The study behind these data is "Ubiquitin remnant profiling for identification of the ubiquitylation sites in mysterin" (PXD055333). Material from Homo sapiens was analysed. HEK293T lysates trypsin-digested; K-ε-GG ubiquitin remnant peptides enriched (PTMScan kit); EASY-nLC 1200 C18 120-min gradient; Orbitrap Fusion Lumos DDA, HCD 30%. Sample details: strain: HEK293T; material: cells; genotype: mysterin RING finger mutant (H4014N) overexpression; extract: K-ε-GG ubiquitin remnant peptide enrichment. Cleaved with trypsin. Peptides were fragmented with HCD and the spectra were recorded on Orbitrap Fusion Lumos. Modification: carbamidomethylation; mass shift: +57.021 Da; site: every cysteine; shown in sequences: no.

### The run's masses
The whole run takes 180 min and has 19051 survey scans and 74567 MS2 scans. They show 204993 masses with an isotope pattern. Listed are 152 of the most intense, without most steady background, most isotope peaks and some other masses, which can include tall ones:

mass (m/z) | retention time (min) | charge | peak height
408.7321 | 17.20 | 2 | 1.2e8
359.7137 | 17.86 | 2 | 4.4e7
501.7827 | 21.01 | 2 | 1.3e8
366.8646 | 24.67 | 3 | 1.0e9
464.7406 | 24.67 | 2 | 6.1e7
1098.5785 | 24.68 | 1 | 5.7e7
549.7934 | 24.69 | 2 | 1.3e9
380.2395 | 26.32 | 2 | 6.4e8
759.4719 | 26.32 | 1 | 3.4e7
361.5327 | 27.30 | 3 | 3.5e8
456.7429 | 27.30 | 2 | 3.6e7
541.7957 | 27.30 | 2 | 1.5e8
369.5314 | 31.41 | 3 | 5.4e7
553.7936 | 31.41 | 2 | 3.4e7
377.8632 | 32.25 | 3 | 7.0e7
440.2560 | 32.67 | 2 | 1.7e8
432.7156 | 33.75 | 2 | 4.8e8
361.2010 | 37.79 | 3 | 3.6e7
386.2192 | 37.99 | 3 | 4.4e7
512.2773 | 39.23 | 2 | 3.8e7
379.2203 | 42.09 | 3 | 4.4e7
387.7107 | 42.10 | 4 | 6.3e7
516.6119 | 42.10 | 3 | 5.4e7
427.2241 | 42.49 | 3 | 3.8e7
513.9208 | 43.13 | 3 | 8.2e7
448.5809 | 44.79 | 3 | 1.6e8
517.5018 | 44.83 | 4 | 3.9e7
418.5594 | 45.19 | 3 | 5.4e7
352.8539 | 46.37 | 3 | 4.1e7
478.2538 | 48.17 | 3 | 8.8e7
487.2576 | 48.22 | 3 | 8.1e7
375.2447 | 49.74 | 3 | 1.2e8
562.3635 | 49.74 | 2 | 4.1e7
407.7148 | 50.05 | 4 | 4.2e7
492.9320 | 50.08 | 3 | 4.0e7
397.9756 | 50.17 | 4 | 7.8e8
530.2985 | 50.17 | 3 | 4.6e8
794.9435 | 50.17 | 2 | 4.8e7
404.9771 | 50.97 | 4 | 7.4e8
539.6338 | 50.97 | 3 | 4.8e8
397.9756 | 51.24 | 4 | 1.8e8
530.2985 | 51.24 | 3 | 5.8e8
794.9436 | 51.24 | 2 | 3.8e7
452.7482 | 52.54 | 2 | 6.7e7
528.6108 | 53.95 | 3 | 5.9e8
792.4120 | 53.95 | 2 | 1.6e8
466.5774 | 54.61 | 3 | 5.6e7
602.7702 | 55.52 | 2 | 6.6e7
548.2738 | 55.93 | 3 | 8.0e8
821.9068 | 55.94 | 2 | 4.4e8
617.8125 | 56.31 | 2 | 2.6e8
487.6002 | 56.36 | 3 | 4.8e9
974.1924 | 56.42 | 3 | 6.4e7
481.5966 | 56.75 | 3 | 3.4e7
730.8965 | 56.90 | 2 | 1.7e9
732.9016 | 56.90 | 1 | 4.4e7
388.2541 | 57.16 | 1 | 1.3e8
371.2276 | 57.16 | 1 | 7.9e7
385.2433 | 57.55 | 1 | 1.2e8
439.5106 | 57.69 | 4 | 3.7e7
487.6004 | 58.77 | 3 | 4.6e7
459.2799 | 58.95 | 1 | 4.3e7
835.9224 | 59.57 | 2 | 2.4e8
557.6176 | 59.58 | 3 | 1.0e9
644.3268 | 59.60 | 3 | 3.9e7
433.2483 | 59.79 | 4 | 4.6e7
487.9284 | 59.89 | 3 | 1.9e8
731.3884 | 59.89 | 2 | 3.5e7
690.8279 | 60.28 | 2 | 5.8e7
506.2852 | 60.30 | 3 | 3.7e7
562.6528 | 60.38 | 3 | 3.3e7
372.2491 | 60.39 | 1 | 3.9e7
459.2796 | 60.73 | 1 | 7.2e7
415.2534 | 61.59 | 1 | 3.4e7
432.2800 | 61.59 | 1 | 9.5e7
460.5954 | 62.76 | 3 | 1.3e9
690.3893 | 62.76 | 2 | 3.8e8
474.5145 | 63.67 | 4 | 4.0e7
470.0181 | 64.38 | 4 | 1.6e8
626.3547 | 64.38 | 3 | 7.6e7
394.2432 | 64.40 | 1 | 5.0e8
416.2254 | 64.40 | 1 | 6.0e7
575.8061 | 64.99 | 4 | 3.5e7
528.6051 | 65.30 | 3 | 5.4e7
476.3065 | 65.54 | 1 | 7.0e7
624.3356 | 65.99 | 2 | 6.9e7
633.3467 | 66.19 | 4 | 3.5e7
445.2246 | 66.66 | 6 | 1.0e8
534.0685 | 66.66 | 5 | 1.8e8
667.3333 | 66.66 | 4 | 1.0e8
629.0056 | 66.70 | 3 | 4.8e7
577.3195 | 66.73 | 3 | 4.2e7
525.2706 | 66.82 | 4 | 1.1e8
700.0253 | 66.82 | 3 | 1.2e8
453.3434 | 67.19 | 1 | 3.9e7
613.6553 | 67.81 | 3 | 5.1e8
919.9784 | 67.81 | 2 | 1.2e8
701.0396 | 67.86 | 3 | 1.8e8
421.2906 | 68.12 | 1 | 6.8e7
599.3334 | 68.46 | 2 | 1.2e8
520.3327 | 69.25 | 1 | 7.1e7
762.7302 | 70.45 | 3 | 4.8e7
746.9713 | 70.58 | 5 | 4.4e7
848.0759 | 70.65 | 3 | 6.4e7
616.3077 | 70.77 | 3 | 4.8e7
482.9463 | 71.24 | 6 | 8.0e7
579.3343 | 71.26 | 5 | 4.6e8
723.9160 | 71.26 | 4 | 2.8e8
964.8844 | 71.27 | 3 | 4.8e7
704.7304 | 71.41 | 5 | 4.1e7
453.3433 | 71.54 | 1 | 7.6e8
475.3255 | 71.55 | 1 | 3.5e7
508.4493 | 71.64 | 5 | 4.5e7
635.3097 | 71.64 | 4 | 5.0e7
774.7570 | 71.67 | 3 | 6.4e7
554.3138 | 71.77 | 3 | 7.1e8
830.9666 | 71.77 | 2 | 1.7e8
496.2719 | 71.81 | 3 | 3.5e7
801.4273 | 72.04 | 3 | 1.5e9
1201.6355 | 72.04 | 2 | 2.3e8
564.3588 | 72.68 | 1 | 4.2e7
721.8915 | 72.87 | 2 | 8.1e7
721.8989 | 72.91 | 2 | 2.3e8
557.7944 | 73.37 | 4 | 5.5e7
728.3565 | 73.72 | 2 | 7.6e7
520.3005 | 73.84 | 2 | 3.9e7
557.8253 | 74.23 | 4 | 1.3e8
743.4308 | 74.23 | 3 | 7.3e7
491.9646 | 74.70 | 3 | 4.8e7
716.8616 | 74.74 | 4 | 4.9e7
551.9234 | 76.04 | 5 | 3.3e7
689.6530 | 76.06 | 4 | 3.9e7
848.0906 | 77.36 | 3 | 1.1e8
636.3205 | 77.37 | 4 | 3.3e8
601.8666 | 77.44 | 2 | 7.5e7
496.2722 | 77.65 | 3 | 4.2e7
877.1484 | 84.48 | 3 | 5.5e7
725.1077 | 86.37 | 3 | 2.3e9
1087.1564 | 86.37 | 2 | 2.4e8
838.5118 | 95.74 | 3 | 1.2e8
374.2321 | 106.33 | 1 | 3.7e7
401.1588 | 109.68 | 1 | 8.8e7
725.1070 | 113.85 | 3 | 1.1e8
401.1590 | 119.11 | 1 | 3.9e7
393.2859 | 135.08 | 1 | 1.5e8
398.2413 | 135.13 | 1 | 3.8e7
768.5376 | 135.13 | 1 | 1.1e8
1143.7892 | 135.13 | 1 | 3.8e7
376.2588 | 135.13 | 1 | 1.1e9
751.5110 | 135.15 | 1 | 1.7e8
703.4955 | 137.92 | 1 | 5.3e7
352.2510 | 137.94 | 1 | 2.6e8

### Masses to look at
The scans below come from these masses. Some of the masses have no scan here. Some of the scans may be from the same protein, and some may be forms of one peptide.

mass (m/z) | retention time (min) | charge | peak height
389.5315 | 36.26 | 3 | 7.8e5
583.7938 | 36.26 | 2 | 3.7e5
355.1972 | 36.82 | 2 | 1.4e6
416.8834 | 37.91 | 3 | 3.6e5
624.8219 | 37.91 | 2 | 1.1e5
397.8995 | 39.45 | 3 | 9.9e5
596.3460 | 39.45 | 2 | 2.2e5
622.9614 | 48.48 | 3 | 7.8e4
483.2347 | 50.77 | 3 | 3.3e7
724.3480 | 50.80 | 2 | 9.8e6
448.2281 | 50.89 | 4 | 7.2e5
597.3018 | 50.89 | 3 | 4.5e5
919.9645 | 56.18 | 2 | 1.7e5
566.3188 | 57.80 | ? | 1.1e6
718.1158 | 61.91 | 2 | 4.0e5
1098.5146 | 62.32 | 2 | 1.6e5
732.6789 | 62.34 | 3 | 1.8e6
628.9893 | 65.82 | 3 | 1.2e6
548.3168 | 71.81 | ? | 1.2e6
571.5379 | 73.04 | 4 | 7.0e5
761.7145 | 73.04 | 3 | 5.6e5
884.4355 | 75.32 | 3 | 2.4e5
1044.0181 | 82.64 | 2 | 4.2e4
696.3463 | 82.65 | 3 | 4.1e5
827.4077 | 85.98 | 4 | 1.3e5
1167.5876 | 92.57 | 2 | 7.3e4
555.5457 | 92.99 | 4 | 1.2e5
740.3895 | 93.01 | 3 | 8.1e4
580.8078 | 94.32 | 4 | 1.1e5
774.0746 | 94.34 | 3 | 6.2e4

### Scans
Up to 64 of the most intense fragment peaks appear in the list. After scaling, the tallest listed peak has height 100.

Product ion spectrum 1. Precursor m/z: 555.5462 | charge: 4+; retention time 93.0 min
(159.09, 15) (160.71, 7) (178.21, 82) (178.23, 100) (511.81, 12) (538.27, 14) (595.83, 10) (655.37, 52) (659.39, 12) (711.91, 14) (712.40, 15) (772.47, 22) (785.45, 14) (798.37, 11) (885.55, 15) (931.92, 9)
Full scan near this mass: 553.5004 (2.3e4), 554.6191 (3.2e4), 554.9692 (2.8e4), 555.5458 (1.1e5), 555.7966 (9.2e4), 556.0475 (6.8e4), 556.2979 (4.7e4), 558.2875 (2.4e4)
Annotated peaks: 659.39 = y4 | 772.47 = y5 | 885.55 = y6 | 511.81 = y7++ | 655.37 = y10++ | 711.91 = y11++ | 785.45 = y12++ | 159.09 = imm W
Candidate: VNSYWFITADHLIEK(gg)LR (90%)
Source protein: Adenosine 5'-monophosphoramidase HINT3 (HINT3, Q9NQE9)

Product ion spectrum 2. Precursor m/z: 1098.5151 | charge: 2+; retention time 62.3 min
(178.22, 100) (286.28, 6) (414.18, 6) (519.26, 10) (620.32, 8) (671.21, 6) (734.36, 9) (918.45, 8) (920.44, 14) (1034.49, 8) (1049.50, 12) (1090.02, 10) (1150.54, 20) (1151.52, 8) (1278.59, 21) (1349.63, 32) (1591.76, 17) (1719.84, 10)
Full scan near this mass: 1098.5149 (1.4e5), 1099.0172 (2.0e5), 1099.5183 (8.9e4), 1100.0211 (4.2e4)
Annotated peaks: 519.26 = y4 | 620.32 = y5 | 734.36 = y6 | 920.44 = y7 | 1049.50 = y8 | 1150.54 = y9 | 1278.59 = y10 | 1349.63 = y11 | 1591.76 = y12 | 1719.84 = y13 | 1034.49 = y17++ | 918.45 = b9 | 1090.02 = prec-NH3++
Candidate: GAGGSFQK(gg)AQTEWNTGTWR (99%)
Source protein: Secretory carrier-associated membrane protein 4 (SCAMP4, Q969E2)

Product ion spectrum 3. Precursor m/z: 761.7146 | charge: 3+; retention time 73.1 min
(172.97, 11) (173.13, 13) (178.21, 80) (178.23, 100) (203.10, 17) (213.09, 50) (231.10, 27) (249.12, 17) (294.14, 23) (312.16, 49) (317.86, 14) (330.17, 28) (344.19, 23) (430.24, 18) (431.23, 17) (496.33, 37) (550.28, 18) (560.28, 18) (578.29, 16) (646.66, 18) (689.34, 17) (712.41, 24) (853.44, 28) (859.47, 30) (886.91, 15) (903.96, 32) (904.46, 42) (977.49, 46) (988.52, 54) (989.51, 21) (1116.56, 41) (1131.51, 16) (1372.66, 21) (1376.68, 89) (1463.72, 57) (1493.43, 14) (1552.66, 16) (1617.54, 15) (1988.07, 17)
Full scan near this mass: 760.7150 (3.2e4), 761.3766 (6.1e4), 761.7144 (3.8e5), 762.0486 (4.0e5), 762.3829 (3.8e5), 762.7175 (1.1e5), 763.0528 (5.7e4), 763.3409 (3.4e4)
Annotated peaks: 496.33 = y4 | 712.41 = y6 | 859.47 = y7 | 430.24 = y7++ | 988.52 = y8 | 1116.56 = y9 | 1376.68 = y11 | 1463.72 = y12 | 853.44 = y13++ | 903.96 = y14++ | 977.49 = y15++ | 231.10 = b2 | 330.17 = b3 | 578.29 = b5 | 550.28 = y9-NH3++ | 213.09 = b2-H2O | 312.16 = b3-H2O | 560.28 = b5-H2O | 203.10 = a2 | 249.12 = internal FT | 344.19 = internal TK(gg) | 431.23 = internal TK(gg)S | 904.46 = y14++ 13C
Candidate: ETVFTK(gg)SPYQEFTDHLVK (99%)
Source protein: Small ribosomal subunit protein uS5 (RPS2, P15880)

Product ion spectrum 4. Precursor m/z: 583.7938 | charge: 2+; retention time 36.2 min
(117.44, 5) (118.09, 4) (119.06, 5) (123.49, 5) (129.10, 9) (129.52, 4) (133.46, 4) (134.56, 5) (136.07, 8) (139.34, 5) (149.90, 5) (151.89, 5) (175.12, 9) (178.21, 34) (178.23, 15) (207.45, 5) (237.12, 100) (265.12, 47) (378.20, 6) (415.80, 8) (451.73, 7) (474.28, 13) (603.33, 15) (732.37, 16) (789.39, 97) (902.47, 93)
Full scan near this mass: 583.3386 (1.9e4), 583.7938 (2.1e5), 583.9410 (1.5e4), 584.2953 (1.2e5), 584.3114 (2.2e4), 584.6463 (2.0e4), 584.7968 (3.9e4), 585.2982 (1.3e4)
Annotated peaks: 175.12 = y1 | 474.28 = y3 | 603.33 = y4 | 732.37 = y5 | 789.39 = y6 | 902.47 = y7 | 451.73 = y7++ | 265.12 = b2 | 378.20 = b3 | 237.12 = a2 | 136.07 = imm Y
Candidate: TYLGEEGK(gg)R (99%)
Source protein: N-terminal Xaa-Pro-Lys N-methyltransferase 1 (NTMT1, Q9BV86)

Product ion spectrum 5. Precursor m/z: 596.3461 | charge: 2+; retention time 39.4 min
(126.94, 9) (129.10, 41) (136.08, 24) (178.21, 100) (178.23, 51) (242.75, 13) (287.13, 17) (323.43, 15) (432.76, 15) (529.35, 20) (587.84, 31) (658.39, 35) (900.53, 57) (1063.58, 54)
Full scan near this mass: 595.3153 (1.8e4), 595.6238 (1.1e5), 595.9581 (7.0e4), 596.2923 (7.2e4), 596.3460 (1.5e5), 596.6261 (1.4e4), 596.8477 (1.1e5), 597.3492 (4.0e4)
Annotated peaks: 529.35 = y5 | 658.39 = y6 | 900.53 = y7 | 1063.58 = y8 | 587.84 = prec-NH3++ | 136.08 = imm Y
Candidate: KYK(gg)EALLGR (99%)
Source protein: Rho GDP-dissociation inhibitor 1 (ARHGDIA, P52565)

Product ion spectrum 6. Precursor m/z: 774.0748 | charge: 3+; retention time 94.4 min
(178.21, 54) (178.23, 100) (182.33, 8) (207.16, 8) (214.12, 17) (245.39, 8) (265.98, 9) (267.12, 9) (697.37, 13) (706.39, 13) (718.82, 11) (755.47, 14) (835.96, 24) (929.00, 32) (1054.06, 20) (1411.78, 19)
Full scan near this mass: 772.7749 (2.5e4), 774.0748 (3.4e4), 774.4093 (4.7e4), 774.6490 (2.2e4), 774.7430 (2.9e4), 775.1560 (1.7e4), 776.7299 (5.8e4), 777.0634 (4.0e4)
Annotated peaks: 835.96 = y13++ | 929.00 = y14++ | 1054.06 = y16++ | 214.12 = b2 | 697.37 = y11-NH3++
Candidate: VNSYWFITADHLIEK(gg)LRT (60%)
Source protein: Adenosine 5'-monophosphoramidase HINT3 (HINT3, Q9NQE9), if the peptide is right

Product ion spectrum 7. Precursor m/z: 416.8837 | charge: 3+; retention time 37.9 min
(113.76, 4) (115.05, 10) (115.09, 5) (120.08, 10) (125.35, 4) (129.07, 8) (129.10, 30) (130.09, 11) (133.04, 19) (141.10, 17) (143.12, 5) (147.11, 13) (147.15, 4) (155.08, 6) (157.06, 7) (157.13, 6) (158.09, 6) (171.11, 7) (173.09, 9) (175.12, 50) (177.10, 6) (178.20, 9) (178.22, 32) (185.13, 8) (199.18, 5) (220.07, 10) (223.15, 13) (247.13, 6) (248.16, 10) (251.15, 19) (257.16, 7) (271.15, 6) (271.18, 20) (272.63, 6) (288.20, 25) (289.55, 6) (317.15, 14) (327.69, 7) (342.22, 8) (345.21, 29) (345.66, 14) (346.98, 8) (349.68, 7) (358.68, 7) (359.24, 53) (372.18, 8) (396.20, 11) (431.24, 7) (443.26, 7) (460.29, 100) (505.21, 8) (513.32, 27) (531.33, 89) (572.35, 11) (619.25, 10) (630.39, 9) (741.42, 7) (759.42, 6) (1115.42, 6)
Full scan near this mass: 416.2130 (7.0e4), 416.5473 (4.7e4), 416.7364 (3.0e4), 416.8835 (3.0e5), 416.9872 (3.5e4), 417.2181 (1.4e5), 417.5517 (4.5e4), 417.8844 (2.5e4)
Annotated peaks: 175.12 = y1 | 288.20 = y2 | 359.24 = y3 | 460.29 = y4 | 531.33 = y5 | 630.39 = y6 | 619.25 = b4 | 158.09 = y1-NH3 | 271.18 = y2-NH3 | 342.22 = y3-NH3 | 443.26 = y4-NH3 | 513.32 = y5-H2O | 257.16 = y5-H2O++ | 741.42 = y7-H2O | 133.04 = a1 | 220.07 = a2 | 143.12 = internal VA-CO | 155.08 = internal AT-H2O | 157.13 = internal AI-CO | 171.11 = internal VA | 173.09 = internal AT | 185.13 = internal AI
Candidate: CSK(gg)EVATAIR (99%)
Source protein: Small ribosomal subunit protein uS5 (RPS2, P15880)

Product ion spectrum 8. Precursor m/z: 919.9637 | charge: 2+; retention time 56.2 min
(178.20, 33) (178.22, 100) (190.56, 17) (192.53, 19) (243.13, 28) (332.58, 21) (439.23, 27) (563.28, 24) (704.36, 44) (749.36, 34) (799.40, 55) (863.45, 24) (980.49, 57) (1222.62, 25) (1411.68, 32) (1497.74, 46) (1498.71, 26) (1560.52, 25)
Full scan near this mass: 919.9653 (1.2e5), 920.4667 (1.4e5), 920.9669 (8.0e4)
Annotated peaks: 439.23 = y3 | 704.36 = y5 | 980.49 = y7 | 1222.62 = y8 | 1497.74 = y11 | 749.36 = y11++ | 243.13 = b2
Candidate: EIVSGMK(gg)YIQHTYR (90%)
Source protein: Rho GDP-dissociation inhibitor 1 (ARHGDIA, P52565)

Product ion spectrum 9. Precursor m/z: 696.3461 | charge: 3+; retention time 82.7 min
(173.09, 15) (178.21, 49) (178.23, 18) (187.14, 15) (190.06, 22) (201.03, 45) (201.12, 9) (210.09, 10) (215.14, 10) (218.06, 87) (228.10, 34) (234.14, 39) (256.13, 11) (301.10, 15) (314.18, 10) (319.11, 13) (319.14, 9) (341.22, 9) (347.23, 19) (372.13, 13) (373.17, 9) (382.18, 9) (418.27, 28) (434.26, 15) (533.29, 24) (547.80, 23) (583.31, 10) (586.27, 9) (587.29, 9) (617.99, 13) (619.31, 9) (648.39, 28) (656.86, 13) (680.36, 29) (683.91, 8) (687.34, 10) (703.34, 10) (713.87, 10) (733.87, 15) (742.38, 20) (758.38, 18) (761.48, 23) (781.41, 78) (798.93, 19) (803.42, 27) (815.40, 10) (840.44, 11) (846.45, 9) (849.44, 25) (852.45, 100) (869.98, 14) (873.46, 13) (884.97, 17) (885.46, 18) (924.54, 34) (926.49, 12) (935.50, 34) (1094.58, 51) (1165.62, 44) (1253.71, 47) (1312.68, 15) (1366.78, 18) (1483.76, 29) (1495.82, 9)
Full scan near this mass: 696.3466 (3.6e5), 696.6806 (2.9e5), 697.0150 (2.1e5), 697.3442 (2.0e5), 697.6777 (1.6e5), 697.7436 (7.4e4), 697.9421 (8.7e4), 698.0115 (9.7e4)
Annotated peaks: 234.14 = y2 | 347.23 = y3 | 418.27 = y4 | 533.29 = y5 | 680.36 = y6 | 781.41 = y7 | 852.45 = y8 | 1094.58 = y9 | 547.80 = y9++ | 1165.62 = y10 | 583.31 = y10++ | 1312.68 = y11 | 656.86 = y11++ | 713.87 = y12++ | 1483.76 = y13 | 742.38 = y13++ | 798.93 = y14++ | 849.44 = y15++ | 884.97 = y16++ | 935.50 = y17++ | 218.06 = b2 | 319.11 = b3 | 201.12 = y4-NH3++ | 733.87 = y13-NH3++ | 840.44 = y15-H2O++ | 926.49 = y17-H2O++ | 301.10 = b3-H2O | 372.13 = b4-H2O | 586.27 = b6-H2O | 190.06 = a2 | 173.09 = internal TA | 187.14 = internal TL-CO | 215.14 = internal TL
Candidate: GCTATLGNFAK(gg)ATFDAISK (99%)
Source protein: Small ribosomal subunit protein uS5 (RPS2, P15880)

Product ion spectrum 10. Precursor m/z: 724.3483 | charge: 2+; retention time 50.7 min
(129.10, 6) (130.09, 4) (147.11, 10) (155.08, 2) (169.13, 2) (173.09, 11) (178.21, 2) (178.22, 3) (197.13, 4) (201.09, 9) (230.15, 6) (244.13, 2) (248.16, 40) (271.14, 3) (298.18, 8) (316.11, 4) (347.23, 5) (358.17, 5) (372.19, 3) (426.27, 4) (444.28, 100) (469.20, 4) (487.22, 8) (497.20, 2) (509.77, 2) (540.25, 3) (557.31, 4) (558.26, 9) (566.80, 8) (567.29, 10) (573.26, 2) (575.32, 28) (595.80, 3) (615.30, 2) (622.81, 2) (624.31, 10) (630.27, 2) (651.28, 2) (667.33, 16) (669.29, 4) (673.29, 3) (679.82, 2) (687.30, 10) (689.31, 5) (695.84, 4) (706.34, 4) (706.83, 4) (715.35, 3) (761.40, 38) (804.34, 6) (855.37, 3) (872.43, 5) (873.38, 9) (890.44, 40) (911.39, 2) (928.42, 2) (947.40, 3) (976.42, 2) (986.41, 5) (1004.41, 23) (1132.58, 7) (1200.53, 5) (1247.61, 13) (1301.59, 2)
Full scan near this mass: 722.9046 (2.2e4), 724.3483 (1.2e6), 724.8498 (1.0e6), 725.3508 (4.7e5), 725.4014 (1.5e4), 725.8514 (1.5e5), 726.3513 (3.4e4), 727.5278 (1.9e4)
Annotated peaks: 147.11 = y1 | 248.16 = y2 | 347.23 = y3 | 444.28 = y4 | 575.32 = y5 | 761.40 = y6 | 890.44 = y7 | 1132.58 = y8 | 566.80 = y8++ | 1247.61 = y9 | 624.31 = y9++ | 201.09 = b2 | 316.11 = b3 | 558.26 = b4 | 687.30 = b5 | 873.38 = b6 | 1004.41 = b7 | 1200.53 = b9 | 1301.59 = b10 | 129.10 = y1-H2O | 130.09 = y1-NH3 | 230.15 = y2-H2O | 426.27 = y4-H2O | 557.31 = y5-H2O | 872.43 = y7-H2O | 615.30 = y9-H2O++ | 679.82 = y10-H2O++ | 540.25 = b4-H2O | 669.29 = b5-H2O | 855.37 = b6-H2O | 986.41 = b7-H2O | 173.09 = a2 | 976.42 = a7 | 715.35 = prec-H2O++ | 169.13 = internal PV-CO | 197.13 = internal PV | 298.18 = internal PVT | 358.17 = internal DK(gg) | 372.19 = internal K(gg)E | 469.20 = internal EDK(gg)-H2O | 487.22 = internal EDK(gg) | 673.29 = internal DK(gg)EW | 689.31 = internal K(gg)EWM | 567.29 = y8++ 13C
Candidate: AEDK(gg)EWMPVTK (99%)
Source protein: Small ribosomal subunit protein uS5 (RPS2, P15880)

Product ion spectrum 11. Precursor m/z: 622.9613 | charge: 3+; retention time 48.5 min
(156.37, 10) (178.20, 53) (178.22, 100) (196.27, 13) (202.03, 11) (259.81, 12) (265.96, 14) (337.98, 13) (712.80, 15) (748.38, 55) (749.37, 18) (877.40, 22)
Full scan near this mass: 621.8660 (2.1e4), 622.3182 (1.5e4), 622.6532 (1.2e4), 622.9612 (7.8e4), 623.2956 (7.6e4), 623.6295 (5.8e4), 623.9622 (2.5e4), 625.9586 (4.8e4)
Annotated peaks: 748.38 = y6 | 712.80 = y12++ | 877.40 = y14++
Candidate: ISK(gg)DMEDSVGLDCKR (60%)
Source protein: Vang-like protein 1 (VANGL1, Q8TAA9), if the peptide is right

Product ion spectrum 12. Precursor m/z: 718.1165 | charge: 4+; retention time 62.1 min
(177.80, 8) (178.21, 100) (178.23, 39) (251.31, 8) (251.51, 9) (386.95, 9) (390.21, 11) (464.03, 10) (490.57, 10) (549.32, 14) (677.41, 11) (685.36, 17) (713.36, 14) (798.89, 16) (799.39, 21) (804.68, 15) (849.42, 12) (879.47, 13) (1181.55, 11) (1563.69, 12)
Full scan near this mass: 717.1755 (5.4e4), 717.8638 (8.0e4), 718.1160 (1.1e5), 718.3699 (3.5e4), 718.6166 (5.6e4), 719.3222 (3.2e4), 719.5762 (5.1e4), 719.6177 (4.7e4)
Annotated peaks: -
Candidate: unassigned

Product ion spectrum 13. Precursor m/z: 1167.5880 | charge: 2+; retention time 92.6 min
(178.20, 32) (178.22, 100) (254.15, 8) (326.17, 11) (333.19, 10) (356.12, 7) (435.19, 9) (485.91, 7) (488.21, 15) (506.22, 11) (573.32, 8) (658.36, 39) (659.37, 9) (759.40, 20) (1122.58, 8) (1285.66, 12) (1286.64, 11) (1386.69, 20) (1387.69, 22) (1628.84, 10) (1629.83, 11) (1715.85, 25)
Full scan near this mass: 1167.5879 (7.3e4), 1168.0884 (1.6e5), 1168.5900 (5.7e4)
Annotated peaks: 333.19 = y2 | 658.36 = y5 | 759.40 = y6 | 1122.58 = y9 | 1285.66 = y10 | 1386.69 = y11 | 1628.84 = y12 | 1715.85 = y13 | 435.19 = b4 | 506.22 = b5 | 488.21 = b5-H2O | 326.17 = internal PDL | 1387.69 = y11 13C | 1629.83 = y12 13C
Candidate: ATFDAISK(gg)TYSYLTPDLWK (99%)
Source protein: Small ribosomal subunit protein uS5 (RPS2, P15880)

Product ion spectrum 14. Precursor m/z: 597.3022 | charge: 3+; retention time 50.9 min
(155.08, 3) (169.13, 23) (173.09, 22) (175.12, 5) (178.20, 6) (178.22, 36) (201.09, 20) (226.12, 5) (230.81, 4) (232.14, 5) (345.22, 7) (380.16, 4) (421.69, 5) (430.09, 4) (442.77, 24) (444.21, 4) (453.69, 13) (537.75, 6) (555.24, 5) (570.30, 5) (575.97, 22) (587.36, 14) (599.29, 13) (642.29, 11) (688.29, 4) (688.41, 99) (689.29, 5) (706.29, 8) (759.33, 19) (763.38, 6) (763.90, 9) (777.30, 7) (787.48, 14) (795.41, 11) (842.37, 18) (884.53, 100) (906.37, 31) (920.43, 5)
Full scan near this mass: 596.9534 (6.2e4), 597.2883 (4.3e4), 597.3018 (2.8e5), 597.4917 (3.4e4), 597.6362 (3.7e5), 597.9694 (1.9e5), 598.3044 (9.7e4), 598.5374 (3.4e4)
Annotated peaks: 175.12 = y1 | 232.14 = y2 | 345.22 = y3 | 587.36 = y4 | 688.41 = y5 | 787.48 = y6 | 884.53 = y7 | 442.77 = y7++ | 795.41 = y12++ | 201.09 = b2 | 444.21 = b4 | 759.33 = b6 | 906.37 = b7 | 453.69 = b7++ | 555.24 = b5-H2O | 842.37 = b7-CH4SO | 173.09 = a2 | 575.97 = prec-CH4SO+++
Candidate: AEDKEWM(ox)PVTK(gg)LGR (99%)
Source protein: Small ribosomal subunit protein uS5 (RPS2, P15880)

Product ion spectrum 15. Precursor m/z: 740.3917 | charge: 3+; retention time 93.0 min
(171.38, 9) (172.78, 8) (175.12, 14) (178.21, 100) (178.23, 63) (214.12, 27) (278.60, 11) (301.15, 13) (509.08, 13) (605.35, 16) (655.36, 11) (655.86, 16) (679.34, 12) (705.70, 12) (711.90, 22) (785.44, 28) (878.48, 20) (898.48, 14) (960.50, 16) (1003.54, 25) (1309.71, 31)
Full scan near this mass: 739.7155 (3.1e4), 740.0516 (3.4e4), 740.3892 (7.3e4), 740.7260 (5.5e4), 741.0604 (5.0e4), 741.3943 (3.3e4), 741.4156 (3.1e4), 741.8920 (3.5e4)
Same neutral mass as scan 1, in a different charge state and at about the same time. The peaks in common include scan 1's y10++, y11++ and y12++.
Annotated peaks: 175.12 = y1 | 1309.71 = y10 | 655.36 = y10++ | 711.90 = y11++ | 785.44 = y12++ | 878.48 = y13++ | 1003.54 = y15++ | 214.12 = b2 | 301.15 = b3 | 655.86 = y10++ 13C
Candidate: VNSYWFITADHLIEK(gg)LR (90%)
Source protein: Adenosine 5'-monophosphoramidase HINT3 (HINT3, Q9NQE9)

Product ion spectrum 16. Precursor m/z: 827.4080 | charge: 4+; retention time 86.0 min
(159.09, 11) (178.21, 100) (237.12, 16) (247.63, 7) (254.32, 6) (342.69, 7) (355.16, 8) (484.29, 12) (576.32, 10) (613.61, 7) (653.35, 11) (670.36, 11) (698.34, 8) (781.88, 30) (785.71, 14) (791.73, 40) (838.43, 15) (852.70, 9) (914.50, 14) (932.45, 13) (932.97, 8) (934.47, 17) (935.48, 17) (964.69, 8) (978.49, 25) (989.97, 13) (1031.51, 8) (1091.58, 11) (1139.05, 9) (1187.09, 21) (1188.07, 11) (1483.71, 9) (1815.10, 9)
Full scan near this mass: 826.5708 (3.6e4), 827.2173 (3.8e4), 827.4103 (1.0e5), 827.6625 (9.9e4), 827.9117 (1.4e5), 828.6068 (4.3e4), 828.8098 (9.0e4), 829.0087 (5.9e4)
Annotated peaks: 576.32 = y5 | 978.49 = y9 | 1091.58 = y10 | 781.88 = y15++ | 838.43 = y16++ | 932.45 = y18++ | 989.97 = y19++ | 1187.09 = y23++ | 791.73 = y23+++ | 934.47 = b6 | 1031.51 = b7 | 1483.71 = b12-NH3 | 237.12 = a2 | 484.29 = internal K(gg)QI | 670.36 = internal WK(gg)QI | 159.09 = imm W | 935.48 = b6 13C
Candidate: TYWK(gg)QIPPTVDGMLGGYGHISSIDINSSR (90%)
Source protein: N-terminal Xaa-Pro-Lys N-methyltransferase 1 (NTMT1, Q9BV86)

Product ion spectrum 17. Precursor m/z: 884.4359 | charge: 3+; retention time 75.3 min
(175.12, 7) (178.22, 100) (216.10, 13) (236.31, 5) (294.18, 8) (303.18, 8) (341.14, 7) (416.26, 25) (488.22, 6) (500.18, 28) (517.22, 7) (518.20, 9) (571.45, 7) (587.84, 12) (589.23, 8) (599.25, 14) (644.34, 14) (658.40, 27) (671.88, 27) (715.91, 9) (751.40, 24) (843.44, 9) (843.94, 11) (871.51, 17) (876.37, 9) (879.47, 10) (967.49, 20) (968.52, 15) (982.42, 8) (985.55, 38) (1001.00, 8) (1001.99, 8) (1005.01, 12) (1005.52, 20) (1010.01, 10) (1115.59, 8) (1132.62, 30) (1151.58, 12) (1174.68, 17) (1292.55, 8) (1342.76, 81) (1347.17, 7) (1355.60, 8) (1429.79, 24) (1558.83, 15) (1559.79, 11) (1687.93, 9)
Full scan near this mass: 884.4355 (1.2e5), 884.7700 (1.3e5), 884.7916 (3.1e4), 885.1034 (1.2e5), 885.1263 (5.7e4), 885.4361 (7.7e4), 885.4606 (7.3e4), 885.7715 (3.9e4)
Annotated peaks: 175.12 = y1 | 303.18 = y2 | 416.26 = y3 | 658.40 = y4 | 871.51 = y6 | 985.55 = y7 | 1132.62 = y8 | 1342.76 = y10 | 671.88 = y10++ | 1429.79 = y11 | 1558.83 = y12 | 879.47 = y14++ | 216.10 = b2 | 968.52 = y7-NH3 | 1115.59 = y8-NH3 | 1001.00 = y16-NH3++ | 876.37 = b8-H2O
Candidate: QSSMTVMEAQESPLFNNVK(gg)LQR (99%)
Source protein: Vacuolar protein-sorting-associated protein 25 (VPS25, Q9BRG1)

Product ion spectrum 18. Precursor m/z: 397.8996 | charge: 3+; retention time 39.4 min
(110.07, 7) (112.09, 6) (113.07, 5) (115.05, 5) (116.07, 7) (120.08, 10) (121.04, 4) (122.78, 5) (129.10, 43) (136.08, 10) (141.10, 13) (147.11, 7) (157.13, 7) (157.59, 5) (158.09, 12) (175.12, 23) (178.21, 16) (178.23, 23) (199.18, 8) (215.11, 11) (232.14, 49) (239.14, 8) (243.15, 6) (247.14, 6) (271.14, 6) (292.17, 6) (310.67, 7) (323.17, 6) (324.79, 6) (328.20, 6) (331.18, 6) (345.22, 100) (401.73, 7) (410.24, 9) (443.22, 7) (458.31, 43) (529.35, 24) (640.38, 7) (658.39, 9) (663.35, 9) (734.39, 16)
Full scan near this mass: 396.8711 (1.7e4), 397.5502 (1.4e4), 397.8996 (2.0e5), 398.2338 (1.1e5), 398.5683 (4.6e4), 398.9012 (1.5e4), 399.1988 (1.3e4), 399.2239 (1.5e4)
Annotated peaks: 175.12 = y1 | 232.14 = y2 | 345.22 = y3 | 458.31 = y4 | 529.35 = y5 | 658.39 = y6 | 292.17 = b2 | 663.35 = b4 | 734.39 = b5 | 158.09 = y1-NH3 | 215.11 = y2-NH3 | 328.20 = y3-NH3 | 640.38 = y6-H2O | 323.17 = b4-H2O++ | 443.22 = internal K(gg)EA | 112.09 = imm R-NH3 | 136.08 = imm Y
Candidate: KYK(gg)EALLGR (98%)
Source protein: Rho GDP-dissociation inhibitor 1 (ARHGDIA, P52565)

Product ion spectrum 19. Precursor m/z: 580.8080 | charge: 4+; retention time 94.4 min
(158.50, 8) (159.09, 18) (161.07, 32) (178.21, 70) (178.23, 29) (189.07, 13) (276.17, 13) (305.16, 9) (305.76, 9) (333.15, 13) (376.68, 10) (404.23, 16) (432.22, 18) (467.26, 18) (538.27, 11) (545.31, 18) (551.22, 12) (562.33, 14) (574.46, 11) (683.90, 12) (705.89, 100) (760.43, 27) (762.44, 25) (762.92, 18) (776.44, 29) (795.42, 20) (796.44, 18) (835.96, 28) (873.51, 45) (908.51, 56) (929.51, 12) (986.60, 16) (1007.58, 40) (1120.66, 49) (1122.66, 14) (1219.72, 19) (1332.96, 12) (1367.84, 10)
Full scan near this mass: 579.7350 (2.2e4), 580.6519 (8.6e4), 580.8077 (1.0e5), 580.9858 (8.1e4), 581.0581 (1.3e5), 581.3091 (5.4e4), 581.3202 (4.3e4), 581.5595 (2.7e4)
Relative to scan 1, this peptide measures about 101.05 Da heavier. Moved by the same mass, divided by the ion's charge: scan 1's y4 to 760.43 (y5 here), y5 to 873.51 (y6 here), y6 to 986.60 (y7 here), y7++ to 562.33 (y8++ here), y10++ to 705.89 (y11++ here).
Annotated peaks: 276.17 = y2 | 760.43 = y5 | 873.51 = y6 | 986.60 = y7 | 562.33 = y8++ | 705.89 = y11++ | 762.44 = y12++ | 835.96 = y13++ | 551.22 = internal NSYW | 159.09 = imm W
Candidate: VNSYWFITADHLIEK(gg)LRT (90%)
Source protein: Adenosine 5'-monophosphoramidase HINT3 (HINT3, Q9NQE9)
Probably mixed in: GMGGAFVLVLYDEIKK, 3+, precursor 580.65. Ions: 189.07 = b2 | 795.42 = y6 | 908.51 = y7 | 1007.58 = y8 | 1120.66 = y9 | 1219.72 = y10

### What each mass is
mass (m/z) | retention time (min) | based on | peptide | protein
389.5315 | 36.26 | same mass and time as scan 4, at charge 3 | TYLGEEGK(gg)R | NTMT1
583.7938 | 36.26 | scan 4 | TYLGEEGK(gg)R | NTMT1
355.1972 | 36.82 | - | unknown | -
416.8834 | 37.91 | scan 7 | CSK(gg)EVATAIR | RPS2
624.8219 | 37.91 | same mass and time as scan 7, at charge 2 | CSK(gg)EVATAIR | RPS2
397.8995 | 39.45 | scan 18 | KYK(gg)EALLGR | ARHGDIA
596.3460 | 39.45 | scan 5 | KYK(gg)EALLGR | ARHGDIA
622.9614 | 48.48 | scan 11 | ISK(gg)DMEDSVGLDCKR (uncertain) | VANGL1, if the peptide is right
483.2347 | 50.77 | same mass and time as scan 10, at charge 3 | AEDK(gg)EWMPVTK | RPS2
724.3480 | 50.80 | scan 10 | AEDK(gg)EWMPVTK | RPS2
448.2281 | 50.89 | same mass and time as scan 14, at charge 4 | AEDKEWM(ox)PVTK(gg)LGR | RPS2
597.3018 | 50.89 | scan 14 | AEDKEWM(ox)PVTK(gg)LGR | RPS2
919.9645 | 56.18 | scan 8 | EIVSGMK(gg)YIQHTYR | ARHGDIA
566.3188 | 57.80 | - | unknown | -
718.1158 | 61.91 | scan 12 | unknown | -
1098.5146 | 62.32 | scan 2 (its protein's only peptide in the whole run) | GAGGSFQK(gg)AQTEWNTGTWR | SCAMP4 (rests on one peptide)
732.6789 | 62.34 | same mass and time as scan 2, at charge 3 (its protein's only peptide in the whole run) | GAGGSFQK(gg)AQTEWNTGTWR | SCAMP4 (rests on one peptide)
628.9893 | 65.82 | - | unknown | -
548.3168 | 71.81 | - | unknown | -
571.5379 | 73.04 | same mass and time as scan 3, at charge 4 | ETVFTK(gg)SPYQEFTDHLVK | RPS2
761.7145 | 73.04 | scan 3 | ETVFTK(gg)SPYQEFTDHLVK | RPS2
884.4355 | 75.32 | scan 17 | QSSMTVMEAQESPLFNNVK(gg)LQR | VPS25
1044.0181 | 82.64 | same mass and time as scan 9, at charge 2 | GCTATLGNFAK(gg)ATFDAISK | RPS2
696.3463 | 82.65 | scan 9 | GCTATLGNFAK(gg)ATFDAISK | RPS2
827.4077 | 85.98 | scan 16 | TYWK(gg)QIPPTVDGMLGGYGHISSIDINSSR | NTMT1
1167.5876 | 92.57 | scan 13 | ATFDAISK(gg)TYSYLTPDLWK | RPS2
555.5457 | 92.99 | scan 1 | VNSYWFITADHLIEK(gg)LR | HINT3
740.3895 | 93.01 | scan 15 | VNSYWFITADHLIEK(gg)LR | HINT3
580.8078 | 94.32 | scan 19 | VNSYWFITADHLIEK(gg)LRT | HINT3
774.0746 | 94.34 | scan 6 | VNSYWFITADHLIEK(gg)LRT (uncertain) | HINT3, if the peptide is right

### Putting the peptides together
- Scans 1, 15 and 19: 2 peptides of Adenosine 5'-monophosphoramidase HINT3 (HINT3, Q9NQE9). These scans cover residues 165-182 of its 182 residues. Scan 6 may belong here too.
- Scans 3, 7, 9, 10, 13 and 14: 6 peptides of Small ribosomal subunit protein uS5 (RPS2, P15880). These scans cover residues 55-68, 143-152 and 228-275 of its 293 residues.
- Scans 4 and 16: 2 peptides of N-terminal Xaa-Pro-Lys N-methyltransferase 1 (NTMT1, Q9BV86). These scans cover residues 18-46 and 102-110 of its 223 residues.
- Scans 5, 8 and 18: 2 peptides of Rho GDP-dissociation inhibitor 1 (ARHGDIA, P52565). These scans cover residues 50-58 and 121-134 of its 204 residues.